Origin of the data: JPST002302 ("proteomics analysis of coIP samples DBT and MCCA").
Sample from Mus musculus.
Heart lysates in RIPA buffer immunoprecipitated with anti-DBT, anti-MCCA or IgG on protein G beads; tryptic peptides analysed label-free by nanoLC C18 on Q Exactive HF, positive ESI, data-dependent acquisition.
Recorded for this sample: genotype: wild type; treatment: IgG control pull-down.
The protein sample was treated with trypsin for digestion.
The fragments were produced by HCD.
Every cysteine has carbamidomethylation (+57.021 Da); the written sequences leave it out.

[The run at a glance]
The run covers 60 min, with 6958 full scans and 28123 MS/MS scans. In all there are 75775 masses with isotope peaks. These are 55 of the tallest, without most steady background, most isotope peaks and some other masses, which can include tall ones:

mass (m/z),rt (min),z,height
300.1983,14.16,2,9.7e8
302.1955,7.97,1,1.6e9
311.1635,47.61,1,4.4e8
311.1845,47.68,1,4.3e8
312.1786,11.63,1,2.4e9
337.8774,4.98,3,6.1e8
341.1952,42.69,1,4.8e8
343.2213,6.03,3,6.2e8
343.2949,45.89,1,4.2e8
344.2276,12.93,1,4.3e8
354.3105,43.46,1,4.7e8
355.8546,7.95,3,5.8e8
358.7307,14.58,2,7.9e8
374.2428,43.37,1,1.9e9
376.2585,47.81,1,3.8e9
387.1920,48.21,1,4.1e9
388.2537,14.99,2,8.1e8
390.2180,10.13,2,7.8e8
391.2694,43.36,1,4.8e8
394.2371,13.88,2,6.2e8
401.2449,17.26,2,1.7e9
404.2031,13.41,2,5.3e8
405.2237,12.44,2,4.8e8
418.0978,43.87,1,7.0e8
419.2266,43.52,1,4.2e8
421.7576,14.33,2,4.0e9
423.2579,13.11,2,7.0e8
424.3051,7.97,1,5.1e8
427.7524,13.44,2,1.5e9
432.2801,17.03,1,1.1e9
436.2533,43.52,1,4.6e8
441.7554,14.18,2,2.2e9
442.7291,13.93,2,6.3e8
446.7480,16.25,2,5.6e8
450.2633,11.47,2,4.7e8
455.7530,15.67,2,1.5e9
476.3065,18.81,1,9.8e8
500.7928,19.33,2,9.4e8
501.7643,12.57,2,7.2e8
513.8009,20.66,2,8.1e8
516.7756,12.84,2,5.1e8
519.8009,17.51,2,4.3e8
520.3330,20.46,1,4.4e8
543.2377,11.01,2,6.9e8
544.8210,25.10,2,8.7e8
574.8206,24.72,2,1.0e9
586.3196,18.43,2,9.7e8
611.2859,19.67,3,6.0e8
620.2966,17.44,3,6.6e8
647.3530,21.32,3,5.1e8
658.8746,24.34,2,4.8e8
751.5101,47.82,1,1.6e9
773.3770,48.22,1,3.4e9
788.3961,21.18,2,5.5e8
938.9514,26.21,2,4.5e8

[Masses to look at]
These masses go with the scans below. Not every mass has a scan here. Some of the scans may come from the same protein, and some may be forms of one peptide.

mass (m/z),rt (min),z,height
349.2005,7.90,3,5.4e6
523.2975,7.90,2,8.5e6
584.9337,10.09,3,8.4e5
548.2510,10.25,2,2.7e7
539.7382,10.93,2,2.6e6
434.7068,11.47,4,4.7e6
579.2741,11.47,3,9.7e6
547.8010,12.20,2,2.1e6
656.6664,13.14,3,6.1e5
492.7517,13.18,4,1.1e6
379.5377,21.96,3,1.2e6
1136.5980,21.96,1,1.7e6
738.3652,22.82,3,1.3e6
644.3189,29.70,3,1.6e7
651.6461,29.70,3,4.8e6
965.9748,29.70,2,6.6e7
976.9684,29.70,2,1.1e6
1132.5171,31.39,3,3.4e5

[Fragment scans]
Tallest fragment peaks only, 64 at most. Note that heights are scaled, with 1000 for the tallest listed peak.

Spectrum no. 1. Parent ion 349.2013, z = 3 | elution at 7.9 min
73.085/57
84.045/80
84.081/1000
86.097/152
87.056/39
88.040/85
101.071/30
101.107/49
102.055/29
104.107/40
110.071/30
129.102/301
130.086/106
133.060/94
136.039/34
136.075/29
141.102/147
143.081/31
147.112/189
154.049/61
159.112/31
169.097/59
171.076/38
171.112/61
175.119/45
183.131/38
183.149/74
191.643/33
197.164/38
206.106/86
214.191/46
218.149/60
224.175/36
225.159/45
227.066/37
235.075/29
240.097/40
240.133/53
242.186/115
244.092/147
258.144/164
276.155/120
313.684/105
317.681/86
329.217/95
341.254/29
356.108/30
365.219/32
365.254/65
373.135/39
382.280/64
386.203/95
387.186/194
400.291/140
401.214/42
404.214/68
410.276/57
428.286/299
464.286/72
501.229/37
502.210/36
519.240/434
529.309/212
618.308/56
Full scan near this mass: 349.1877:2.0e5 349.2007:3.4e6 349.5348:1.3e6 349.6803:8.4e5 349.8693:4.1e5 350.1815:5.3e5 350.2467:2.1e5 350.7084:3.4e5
Suggested sequence: KLSVVDQEK 99%
Source protein: Beta-enolase (Eno3, P21550)
Labelled peaks:
m/z 84.045: immonium E-H2O
m/z 84.081: immonium K-NH3
m/z 86.097: immonium L/I
m/z 88.040: immonium D
m/z 101.071: immonium Q
m/z 101.107: a1
m/z 102.055: immonium E
m/z 129.102: y1-H2O
m/z 130.086: y1-NH3
m/z 147.112: y1
m/z 214.191: a2
m/z 224.175: b2-H2O
m/z 225.159: b2-NH3
m/z 242.186: b2
m/z 258.144: y2-H2O
m/z 276.155: y2
m/z 329.217: b3
m/z 373.135: internal DQE
m/z 386.203: y3-H2O
m/z 387.186: y3-NH3
m/z 400.291: a4
m/z 404.214: y3
m/z 410.276: b4-H2O
m/z 428.286: b4
m/z 501.229: y4-H2O
m/z 502.210: y4-NH3
m/z 519.240: y4
m/z 618.308: y5

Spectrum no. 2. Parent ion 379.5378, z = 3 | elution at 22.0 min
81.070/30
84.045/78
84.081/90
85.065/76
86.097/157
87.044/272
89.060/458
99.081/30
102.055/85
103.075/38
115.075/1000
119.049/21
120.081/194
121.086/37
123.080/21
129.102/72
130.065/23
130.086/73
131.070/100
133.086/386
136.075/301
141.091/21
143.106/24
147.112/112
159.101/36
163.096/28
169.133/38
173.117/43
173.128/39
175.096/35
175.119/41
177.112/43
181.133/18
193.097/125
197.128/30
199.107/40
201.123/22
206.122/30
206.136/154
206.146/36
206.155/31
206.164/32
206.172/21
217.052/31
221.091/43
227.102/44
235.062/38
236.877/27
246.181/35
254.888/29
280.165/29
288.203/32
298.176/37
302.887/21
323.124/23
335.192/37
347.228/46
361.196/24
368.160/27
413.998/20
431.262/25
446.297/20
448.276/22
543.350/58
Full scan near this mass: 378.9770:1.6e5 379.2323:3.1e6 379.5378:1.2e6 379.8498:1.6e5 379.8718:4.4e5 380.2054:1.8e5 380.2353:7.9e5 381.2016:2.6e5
Suggested sequence: GYFPEPVTVK 99%
Source protein: Ig gamma-3 chain C region (P03987)
Labelled peaks:
m/z 84.045: immonium E-H2O
m/z 84.081: immonium K-NH3
m/z 102.055: immonium E
m/z 120.081: immonium F
m/z 121.086: immonium F isotope
m/z 129.102: y1-H2O
m/z 130.086: y1-NH3
m/z 136.075: immonium Y
m/z 147.112: y1
m/z 193.097: a2
m/z 221.091: b2
m/z 246.181: y2
m/z 347.228: y3
m/z 368.160: b3
m/z 446.297: y4
m/z 543.350: y5

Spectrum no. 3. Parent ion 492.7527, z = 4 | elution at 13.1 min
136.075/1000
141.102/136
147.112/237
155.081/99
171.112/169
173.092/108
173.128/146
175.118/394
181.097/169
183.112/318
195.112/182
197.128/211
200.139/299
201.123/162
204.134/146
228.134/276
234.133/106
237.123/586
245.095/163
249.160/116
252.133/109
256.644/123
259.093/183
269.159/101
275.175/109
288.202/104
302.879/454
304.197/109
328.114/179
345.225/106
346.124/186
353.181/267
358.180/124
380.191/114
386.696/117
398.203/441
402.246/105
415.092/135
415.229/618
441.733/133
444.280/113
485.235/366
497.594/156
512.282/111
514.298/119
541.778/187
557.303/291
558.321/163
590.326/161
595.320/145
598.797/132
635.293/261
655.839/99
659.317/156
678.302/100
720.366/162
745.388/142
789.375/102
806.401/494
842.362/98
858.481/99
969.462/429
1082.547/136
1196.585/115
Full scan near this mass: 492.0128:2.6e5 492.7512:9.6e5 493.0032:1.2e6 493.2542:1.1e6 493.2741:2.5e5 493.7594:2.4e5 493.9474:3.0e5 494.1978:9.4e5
Suggested sequence: KTGQPM(+15.99)INLYTDRETGK 99%
Source protein: RNA-binding protein FUS (Fus, P56959)
Labelled peaks:
m/z 136.075: immonium Y
m/z 147.112: y1
m/z 200.139: internal IN-CO
m/z 204.134: y2
m/z 228.134: internal IN
m/z 245.095: internal PM(+15.99)
m/z 256.644: b5^2
m/z 269.159: b3-H2O
m/z 353.181: y6^2
m/z 358.180: internal PM(+15.99)I
m/z 398.203: b4-NH3
m/z 415.229: b4
m/z 485.235: y8^2
m/z 512.282: b5
m/z 541.778: y9^2
m/z 590.326: y5
m/z 595.320: b6-CH4SO
m/z 598.797: y10^2
m/z 659.317: b6
m/z 789.375: y7-NH3
m/z 806.401: y7
m/z 969.462: y8
m/z 1082.547: y9
m/z 1196.585: y10

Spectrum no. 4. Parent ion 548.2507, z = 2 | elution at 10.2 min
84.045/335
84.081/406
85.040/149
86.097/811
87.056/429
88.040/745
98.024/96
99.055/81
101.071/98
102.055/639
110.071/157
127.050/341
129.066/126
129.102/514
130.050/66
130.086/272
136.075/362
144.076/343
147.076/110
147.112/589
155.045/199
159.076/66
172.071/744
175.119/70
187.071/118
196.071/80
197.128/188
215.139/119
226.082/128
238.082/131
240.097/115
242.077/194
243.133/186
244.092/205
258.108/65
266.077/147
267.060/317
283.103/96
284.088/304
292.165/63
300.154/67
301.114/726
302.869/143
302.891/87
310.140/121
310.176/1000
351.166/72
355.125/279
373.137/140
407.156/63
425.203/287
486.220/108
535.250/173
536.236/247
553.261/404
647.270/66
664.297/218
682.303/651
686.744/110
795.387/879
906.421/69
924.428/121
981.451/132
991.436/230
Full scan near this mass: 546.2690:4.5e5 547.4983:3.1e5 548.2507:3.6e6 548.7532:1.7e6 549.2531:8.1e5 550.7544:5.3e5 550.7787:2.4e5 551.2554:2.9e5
Suggested sequence: NGELEQDYK 99%
Source protein: Ig gamma-3 chain C region (P03987)
Labelled peaks:
m/z 84.045: immonium E-H2O
m/z 84.081: immonium K-NH3
m/z 86.097: immonium L/I
m/z 87.056: a1
m/z 88.040: immonium D
m/z 101.071: immonium Q
m/z 102.055: immonium E
m/z 129.102: y1-H2O
m/z 130.086: y1-NH3
m/z 136.075: immonium Y
m/z 144.076: a2
m/z 147.112: y1
m/z 155.045: b2-NH3
m/z 159.076: internal GE-CO
m/z 172.071: b2
m/z 187.071: internal GE
m/z 215.139: internal EL-CO
m/z 240.097: internal EQ-H2O
m/z 243.133: internal EL
m/z 244.092: internal QD
m/z 258.108: internal EQ
m/z 283.103: b3-H2O
m/z 284.088: b3-NH3
m/z 292.165: y2-H2O
m/z 300.154: internal GEL
m/z 301.114: b3
m/z 310.176: y2
m/z 355.125: internal EQD-H2O
m/z 373.137: internal EQD
m/z 407.156: internal QDY
m/z 425.203: y3
m/z 486.220: internal LEQD
m/z 535.250: y4-H2O
m/z 536.236: y4-NH3
m/z 553.261: y4
m/z 664.297: y5-H2O
m/z 682.303: y5
m/z 795.387: y6
m/z 906.421: y7-H2O
m/z 924.428: y7
m/z 981.451: y8

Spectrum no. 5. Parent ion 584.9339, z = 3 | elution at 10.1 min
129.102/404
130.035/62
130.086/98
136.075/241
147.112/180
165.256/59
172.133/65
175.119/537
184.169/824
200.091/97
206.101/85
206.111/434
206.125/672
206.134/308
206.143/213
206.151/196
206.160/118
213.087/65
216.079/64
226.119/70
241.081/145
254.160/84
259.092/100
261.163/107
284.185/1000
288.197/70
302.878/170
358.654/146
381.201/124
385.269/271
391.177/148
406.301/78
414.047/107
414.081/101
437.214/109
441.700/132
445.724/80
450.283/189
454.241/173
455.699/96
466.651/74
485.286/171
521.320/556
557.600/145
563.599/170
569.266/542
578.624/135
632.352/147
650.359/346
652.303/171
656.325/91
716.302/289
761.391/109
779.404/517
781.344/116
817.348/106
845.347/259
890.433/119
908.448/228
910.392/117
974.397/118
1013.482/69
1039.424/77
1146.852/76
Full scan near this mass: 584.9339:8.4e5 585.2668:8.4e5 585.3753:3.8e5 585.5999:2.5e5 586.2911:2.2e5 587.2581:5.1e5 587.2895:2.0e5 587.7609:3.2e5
Suggested sequence: RPAEDM(+15.99)EEEQ(+0.98)AFKR 99%
Source protein: Heterogeneous nuclear ribonucleoprotein K (Hnrnpk, P61979)
Labelled peaks:
m/z 175.119: y1
m/z 254.160: b2
m/z 261.163: y4^2
m/z 358.654: b6^2
m/z 381.201: y6-H2O^2
m/z 437.214: b4-NH3
m/z 445.724: y7-H2O^2
m/z 450.283: y3
m/z 454.241: b4
m/z 521.320: y4
m/z 563.599: prec-CH4SO^3
m/z 569.266: b5
m/z 650.359: y5
m/z 652.303: b6-CH4SO
m/z 716.302: b6
m/z 761.391: y6-H2O
m/z 779.404: y6
m/z 781.344: b7-CH4SO
m/z 817.348: a7
m/z 845.347: b7
m/z 890.433: y7-H2O
m/z 908.448: y7
m/z 910.392: b8-CH4SO
m/z 974.397: b8
m/z 1039.424: b9-CH4SO

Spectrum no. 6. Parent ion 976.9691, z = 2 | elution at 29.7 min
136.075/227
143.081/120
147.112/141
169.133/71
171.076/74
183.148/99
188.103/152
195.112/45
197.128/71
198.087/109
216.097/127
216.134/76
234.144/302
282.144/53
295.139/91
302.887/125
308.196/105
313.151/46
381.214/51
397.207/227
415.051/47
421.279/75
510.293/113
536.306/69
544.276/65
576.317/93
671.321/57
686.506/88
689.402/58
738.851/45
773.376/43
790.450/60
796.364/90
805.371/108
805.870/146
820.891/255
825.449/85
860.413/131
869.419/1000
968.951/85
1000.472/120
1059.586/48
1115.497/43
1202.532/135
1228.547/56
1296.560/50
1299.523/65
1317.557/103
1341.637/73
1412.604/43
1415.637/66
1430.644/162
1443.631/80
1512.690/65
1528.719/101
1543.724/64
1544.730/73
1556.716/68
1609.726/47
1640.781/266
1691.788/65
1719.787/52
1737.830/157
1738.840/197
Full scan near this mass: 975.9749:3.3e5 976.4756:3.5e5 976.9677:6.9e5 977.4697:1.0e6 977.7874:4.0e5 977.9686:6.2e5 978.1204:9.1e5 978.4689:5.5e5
Suggested sequence: NTPPILDSDGTYFLYSK plus a sodium ion in place of a proton (+21.982 Da), site not determined 90%
Source protein: Ig gamma-3 chain C region (P03987)
Labelled peaks:
m/z 136.075: immonium Y
m/z 147.112: y1
m/z 188.103: a2
m/z 195.112: internal PP
m/z 198.087: b2-H2O
m/z 216.097: b2
m/z 216.134: y2-H2O
m/z 234.144: y2
m/z 295.139: b3-H2O
m/z 308.196: internal PPI
m/z 313.151: b3
m/z 397.207: y3
m/z 421.279: internal PPIL
m/z 510.293: y4
m/z 536.306: internal PPILD
m/z 820.891: y14^2
m/z 860.413: y15-H2O^2
m/z 869.419: y15^2
m/z 1115.497: y9
m/z 1202.532: y10
m/z 1296.560: b12
m/z 1317.557: y11
m/z 1415.637: a13
m/z 1430.644: y12
m/z 1443.631: b13
m/z 1528.719: a14
m/z 1543.724: y13
m/z 1544.730: y13 isotope
m/z 1556.716: b14
m/z 1640.781: y14
m/z 1691.788: a15
m/z 1719.787: b15
m/z 1737.830: y15
m/z 1738.840: y15 isotope

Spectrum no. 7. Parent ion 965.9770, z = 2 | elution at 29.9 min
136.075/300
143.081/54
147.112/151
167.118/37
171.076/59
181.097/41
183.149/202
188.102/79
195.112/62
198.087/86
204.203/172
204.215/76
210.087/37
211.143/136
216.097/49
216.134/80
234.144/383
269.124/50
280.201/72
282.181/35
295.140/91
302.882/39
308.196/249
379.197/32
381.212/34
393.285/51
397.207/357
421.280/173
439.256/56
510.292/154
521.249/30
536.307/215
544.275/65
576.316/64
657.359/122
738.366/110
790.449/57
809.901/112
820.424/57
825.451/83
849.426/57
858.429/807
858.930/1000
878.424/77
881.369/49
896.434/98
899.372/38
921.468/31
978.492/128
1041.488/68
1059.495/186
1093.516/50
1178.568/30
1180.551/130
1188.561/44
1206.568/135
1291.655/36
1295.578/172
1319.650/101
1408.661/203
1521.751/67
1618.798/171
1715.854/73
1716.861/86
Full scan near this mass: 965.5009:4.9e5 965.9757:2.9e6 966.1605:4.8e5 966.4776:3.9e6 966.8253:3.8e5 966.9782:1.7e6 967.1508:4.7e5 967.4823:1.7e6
Against scan 6, this peptide measures about 21.98 Da lighter. Recurring here: scan 6's b2, y1, y2, y3 and y4. Moved by the same mass: scan 6's y9 to 1093.516, y10 to 1180.551, y11 to 1295.578, y12 to 1408.661, y13 to 1521.751.
Suggested sequence: NTPPILDSDGTYFLYSK 99%
Source protein: Ig gamma-3 chain C region (P03987)
Labelled peaks:
m/z 136.075: immonium Y
m/z 147.112: y1
m/z 167.118: internal PP-CO
m/z 183.149: internal PI-CO
m/z 188.102: a2
m/z 195.112: internal PP
m/z 198.087: b2-H2O
m/z 211.143: internal PI
m/z 216.097: b2
m/z 216.134: y2-H2O
m/z 234.144: y2
m/z 295.140: b3-H2O
m/z 308.196: internal PPI
m/z 379.197: y3-H2O
m/z 397.207: y3
m/z 421.280: internal PPIL
m/z 439.256: internal PILD
m/z 510.292: y4
m/z 536.307: internal PPILD
m/z 657.359: y5
m/z 809.901: y14^2
m/z 820.424: y6
m/z 849.426: y15-H2O^2
m/z 858.429: y15^2
m/z 858.930: y15^2 isotope
m/z 921.468: y7
m/z 978.492: y8
m/z 1093.516: y9
m/z 1180.551: y10
m/z 1295.578: y11
m/z 1408.661: y12
m/z 1521.751: y13
m/z 1618.798: y14
m/z 1715.854: y15
m/z 1716.861: y15 isotope

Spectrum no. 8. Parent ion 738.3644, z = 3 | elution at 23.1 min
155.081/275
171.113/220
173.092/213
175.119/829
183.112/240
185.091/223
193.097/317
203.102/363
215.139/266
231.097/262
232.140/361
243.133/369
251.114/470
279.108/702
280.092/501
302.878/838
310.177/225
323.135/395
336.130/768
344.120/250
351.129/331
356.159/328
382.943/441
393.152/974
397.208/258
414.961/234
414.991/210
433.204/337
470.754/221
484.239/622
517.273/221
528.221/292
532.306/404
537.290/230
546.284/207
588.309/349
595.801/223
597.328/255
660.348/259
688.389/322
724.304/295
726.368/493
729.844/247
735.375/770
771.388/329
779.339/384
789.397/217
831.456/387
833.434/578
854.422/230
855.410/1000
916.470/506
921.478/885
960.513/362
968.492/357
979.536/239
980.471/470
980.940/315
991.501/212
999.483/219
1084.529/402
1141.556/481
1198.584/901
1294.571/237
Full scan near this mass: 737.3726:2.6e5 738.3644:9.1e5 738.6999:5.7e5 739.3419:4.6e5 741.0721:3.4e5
Suggested sequence: SKELTTEIDNNIEQ(+0.98)ISSYK 99%
Source protein: Keratin, type I cytoskeletal 10 (KRT10, P13645, Homo sapiens) (or a close relative), a common contaminant
Labelled peaks:
m/z 173.092: b3^2
m/z 310.177: y2
m/z 397.208: y3
m/z 484.239: y4
m/z 597.328: y5
m/z 726.368: y6
m/z 771.388: b7-H2O
m/z 789.397: b7
m/z 855.410: y7
m/z 968.492: y8
m/z 999.483: y17^2
m/z 1294.571: y11-NH3

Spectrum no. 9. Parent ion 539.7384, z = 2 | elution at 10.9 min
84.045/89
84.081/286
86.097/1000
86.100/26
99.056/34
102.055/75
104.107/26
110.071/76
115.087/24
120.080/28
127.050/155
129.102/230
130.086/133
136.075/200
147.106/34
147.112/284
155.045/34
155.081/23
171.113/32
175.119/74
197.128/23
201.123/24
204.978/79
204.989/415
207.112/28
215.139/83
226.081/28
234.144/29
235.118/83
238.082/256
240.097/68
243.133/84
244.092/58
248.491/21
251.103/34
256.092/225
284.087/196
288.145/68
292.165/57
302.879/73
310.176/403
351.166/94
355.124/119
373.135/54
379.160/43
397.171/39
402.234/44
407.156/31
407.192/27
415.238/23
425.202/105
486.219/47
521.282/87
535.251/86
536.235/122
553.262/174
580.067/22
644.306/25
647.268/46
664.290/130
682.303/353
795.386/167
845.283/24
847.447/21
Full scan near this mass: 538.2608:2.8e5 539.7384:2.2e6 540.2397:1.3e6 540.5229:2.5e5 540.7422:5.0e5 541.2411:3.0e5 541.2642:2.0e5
Compared with scan 4, the neutral mass is about 17.02 Da lighter. The peaks in common include scan 4's y1, y2, y3, y4, y5 and y6. Moved by the same mass: scan 4's b2 to 155.045, b3 to 284.087.
Suggested sequence: N(-17.03)GELEQDYK 70%; alternatively something unlisted 30%
Source protein: Ig gamma-3 chain C region (P03987), if the peptide is right
Labelled peaks:
m/z 84.045: immonium E-H2O
m/z 84.081: immonium K-NH3
m/z 86.097: immonium L/I
m/z 102.055: immonium E
m/z 127.050: a2
m/z 129.102: y1-H2O
m/z 130.086: y1-NH3
m/z 136.075: immonium Y
m/z 147.112: y1
m/z 155.045: b2
m/z 215.139: internal EL-CO
m/z 243.133: internal EL
m/z 244.092: internal QD
m/z 256.092: a3
m/z 284.087: b3
m/z 292.165: y2-H2O
m/z 310.176: y2
m/z 355.124: internal EQD-H2O
m/z 373.135: internal EQD
m/z 379.160: b4-H2O
m/z 397.171: b4
m/z 407.156: internal QDY
m/z 407.192: y3-H2O
m/z 425.202: y3
m/z 486.219: internal LEQD
m/z 535.251: y4-H2O
m/z 536.235: y4-NH3
m/z 553.262: y4
m/z 664.290: y5-H2O
m/z 682.303: y5
m/z 795.386: y6

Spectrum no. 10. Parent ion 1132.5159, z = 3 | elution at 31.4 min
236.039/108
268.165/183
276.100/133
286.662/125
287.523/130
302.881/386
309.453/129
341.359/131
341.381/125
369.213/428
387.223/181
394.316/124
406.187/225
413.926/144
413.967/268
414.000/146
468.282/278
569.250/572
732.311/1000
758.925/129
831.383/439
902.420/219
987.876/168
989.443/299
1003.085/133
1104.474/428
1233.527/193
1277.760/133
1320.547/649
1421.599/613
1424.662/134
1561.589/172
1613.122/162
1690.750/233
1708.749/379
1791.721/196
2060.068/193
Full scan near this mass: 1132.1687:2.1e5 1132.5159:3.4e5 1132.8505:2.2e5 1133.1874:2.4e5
Suggested sequence: ATLTVDTSSSTAYM(+15.99)QLSSLTSEDSAVYYCAR with an M+1 precursor 90%
Labelled peaks:
m/z 268.165: b3-H2O
m/z 276.100: internal M(+15.99)Q
m/z 369.213: b4-H2O
m/z 387.223: b4
m/z 406.187: y3
m/z 468.282: b5-H2O
m/z 569.250: y4
m/z 732.311: y5
m/z 831.383: y6
m/z 902.420: y7
m/z 989.443: y8
m/z 1104.474: y9
m/z 1233.527: y10
m/z 1320.547: y11
m/z 1421.599: y12
m/z 1690.750: y15-H2O
m/z 1708.749: y15

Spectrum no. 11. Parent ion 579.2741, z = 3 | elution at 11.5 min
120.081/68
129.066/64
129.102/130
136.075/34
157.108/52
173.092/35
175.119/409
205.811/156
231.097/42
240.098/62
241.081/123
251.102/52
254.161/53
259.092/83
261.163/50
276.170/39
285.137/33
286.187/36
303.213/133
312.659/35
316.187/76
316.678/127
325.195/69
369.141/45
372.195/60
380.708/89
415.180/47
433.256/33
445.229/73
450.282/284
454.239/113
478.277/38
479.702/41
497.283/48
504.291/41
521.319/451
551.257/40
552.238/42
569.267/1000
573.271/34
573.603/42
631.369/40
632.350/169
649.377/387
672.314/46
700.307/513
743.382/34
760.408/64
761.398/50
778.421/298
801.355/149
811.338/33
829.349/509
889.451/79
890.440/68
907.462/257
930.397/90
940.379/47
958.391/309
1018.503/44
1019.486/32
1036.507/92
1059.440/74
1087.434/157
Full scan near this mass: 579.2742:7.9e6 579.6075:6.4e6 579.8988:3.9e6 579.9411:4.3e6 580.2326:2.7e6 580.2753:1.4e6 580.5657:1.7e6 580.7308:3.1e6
Relative to scan 5, this peptide measures about 16.98 Da lighter. The peaks in common include scan 5's b2, b4, b5, y1, y3, y4 and y4^2.
Suggested sequence: RPAEDMEEEQAFKR 99%
Source protein: Heterogeneous nuclear ribonucleoprotein K (Hnrnpk, P61979)
Labelled peaks:
m/z 120.081: immonium F
m/z 157.108: y1-H2O
m/z 175.119: y1
m/z 231.097: internal EE-CO
m/z 241.081: internal EE-H2O
m/z 254.161: b2
m/z 259.092: internal EE
m/z 261.163: y4^2
m/z 276.170: internal FK
m/z 285.137: b5^2
m/z 286.187: y2-NH3
m/z 303.213: y2
m/z 316.678: y5-NH3^2
m/z 325.195: b3
m/z 380.708: y6-H2O^2
m/z 415.180: b7^2
m/z 433.256: y3-NH3
m/z 445.229: y7-H2O^2
m/z 450.282: y3
m/z 454.239: b4
m/z 479.702: b8^2
m/z 504.291: y4-NH3
m/z 521.319: y4
m/z 551.257: b5-H2O
m/z 552.238: b5-NH3
m/z 569.267: b5
m/z 573.271: prec-H2O^3
m/z 573.603: prec-NH3^3
m/z 632.350: y5-NH3
m/z 649.377: y5
m/z 672.314: a6
m/z 700.307: b6
m/z 760.408: y6-H2O
m/z 761.398: y6-NH3
m/z 778.421: y6
m/z 801.355: a7
m/z 811.338: b7-H2O
m/z 829.349: b7
m/z 889.451: y7-H2O
m/z 890.440: y7-NH3
m/z 907.462: y7
m/z 930.397: a8
m/z 940.379: b8-H2O
m/z 958.391: b8
m/z 1018.503: y8-H2O
m/z 1019.486: y8-NH3
m/z 1036.507: y8
m/z 1059.440: a9
m/z 1087.434: b9

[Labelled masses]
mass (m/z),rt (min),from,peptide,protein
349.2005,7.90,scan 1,KLSVVDQEK,Eno3
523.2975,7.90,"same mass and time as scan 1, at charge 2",KLSVVDQEK,Eno3
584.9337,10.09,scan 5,RPAEDM(+15.99)EEEQ(+0.98)AFKR,Hnrnpk
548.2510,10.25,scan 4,NGELEQDYK,Ig gamma-3 chain C region (P03987)
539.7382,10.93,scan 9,N(-17.03)GELEQDYK (uncertain),"Ig gamma-3 chain C region (P03987), if the peptide is right"
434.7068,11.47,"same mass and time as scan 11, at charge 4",RPAEDMEEEQAFKR,Hnrnpk
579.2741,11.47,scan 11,RPAEDMEEEQAFKR,Hnrnpk
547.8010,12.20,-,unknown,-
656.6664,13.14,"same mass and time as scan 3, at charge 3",KTGQPM(+15.99)INLYTDRETGK,Fus
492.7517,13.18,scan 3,KTGQPM(+15.99)INLYTDRETGK,Fus
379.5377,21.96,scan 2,GYFPEPVTVK,Ig gamma-3 chain C region (P03987)
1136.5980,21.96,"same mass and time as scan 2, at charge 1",GYFPEPVTVK,Ig gamma-3 chain C region (P03987)
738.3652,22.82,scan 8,SKELTTEIDNNIEQ(+0.98)ISSYK,"KRT10 of Homo sapiens (or a close relative), a contaminant"
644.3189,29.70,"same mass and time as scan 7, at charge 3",NTPPILDSDGTYFLYSK,Ig gamma-3 chain C region (P03987)
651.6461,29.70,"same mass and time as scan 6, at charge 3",NTPPILDSDGTYFLYSK with a sodium ion in place of a proton (+21.982 Da); the site is not settled,Ig gamma-3 chain C region (P03987)
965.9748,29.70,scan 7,NTPPILDSDGTYFLYSK,Ig gamma-3 chain C region (P03987)
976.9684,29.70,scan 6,NTPPILDSDGTYFLYSK with a sodium ion in place of a proton (+21.982 Da) (unlocalised),Ig gamma-3 chain C region (P03987)
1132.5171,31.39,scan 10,ATLTVDTSSSTAYM(+15.99)QLSSLTSEDSAVYYCAR with an M+1 precursor,-

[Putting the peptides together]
- Scans 2, 4, 6 and 7: 3 peptides of Ig gamma-3 chain C region (P03987). These scans cover residues 30-39 and 266-291 of its 398 residues. Scan 9 may belong here too.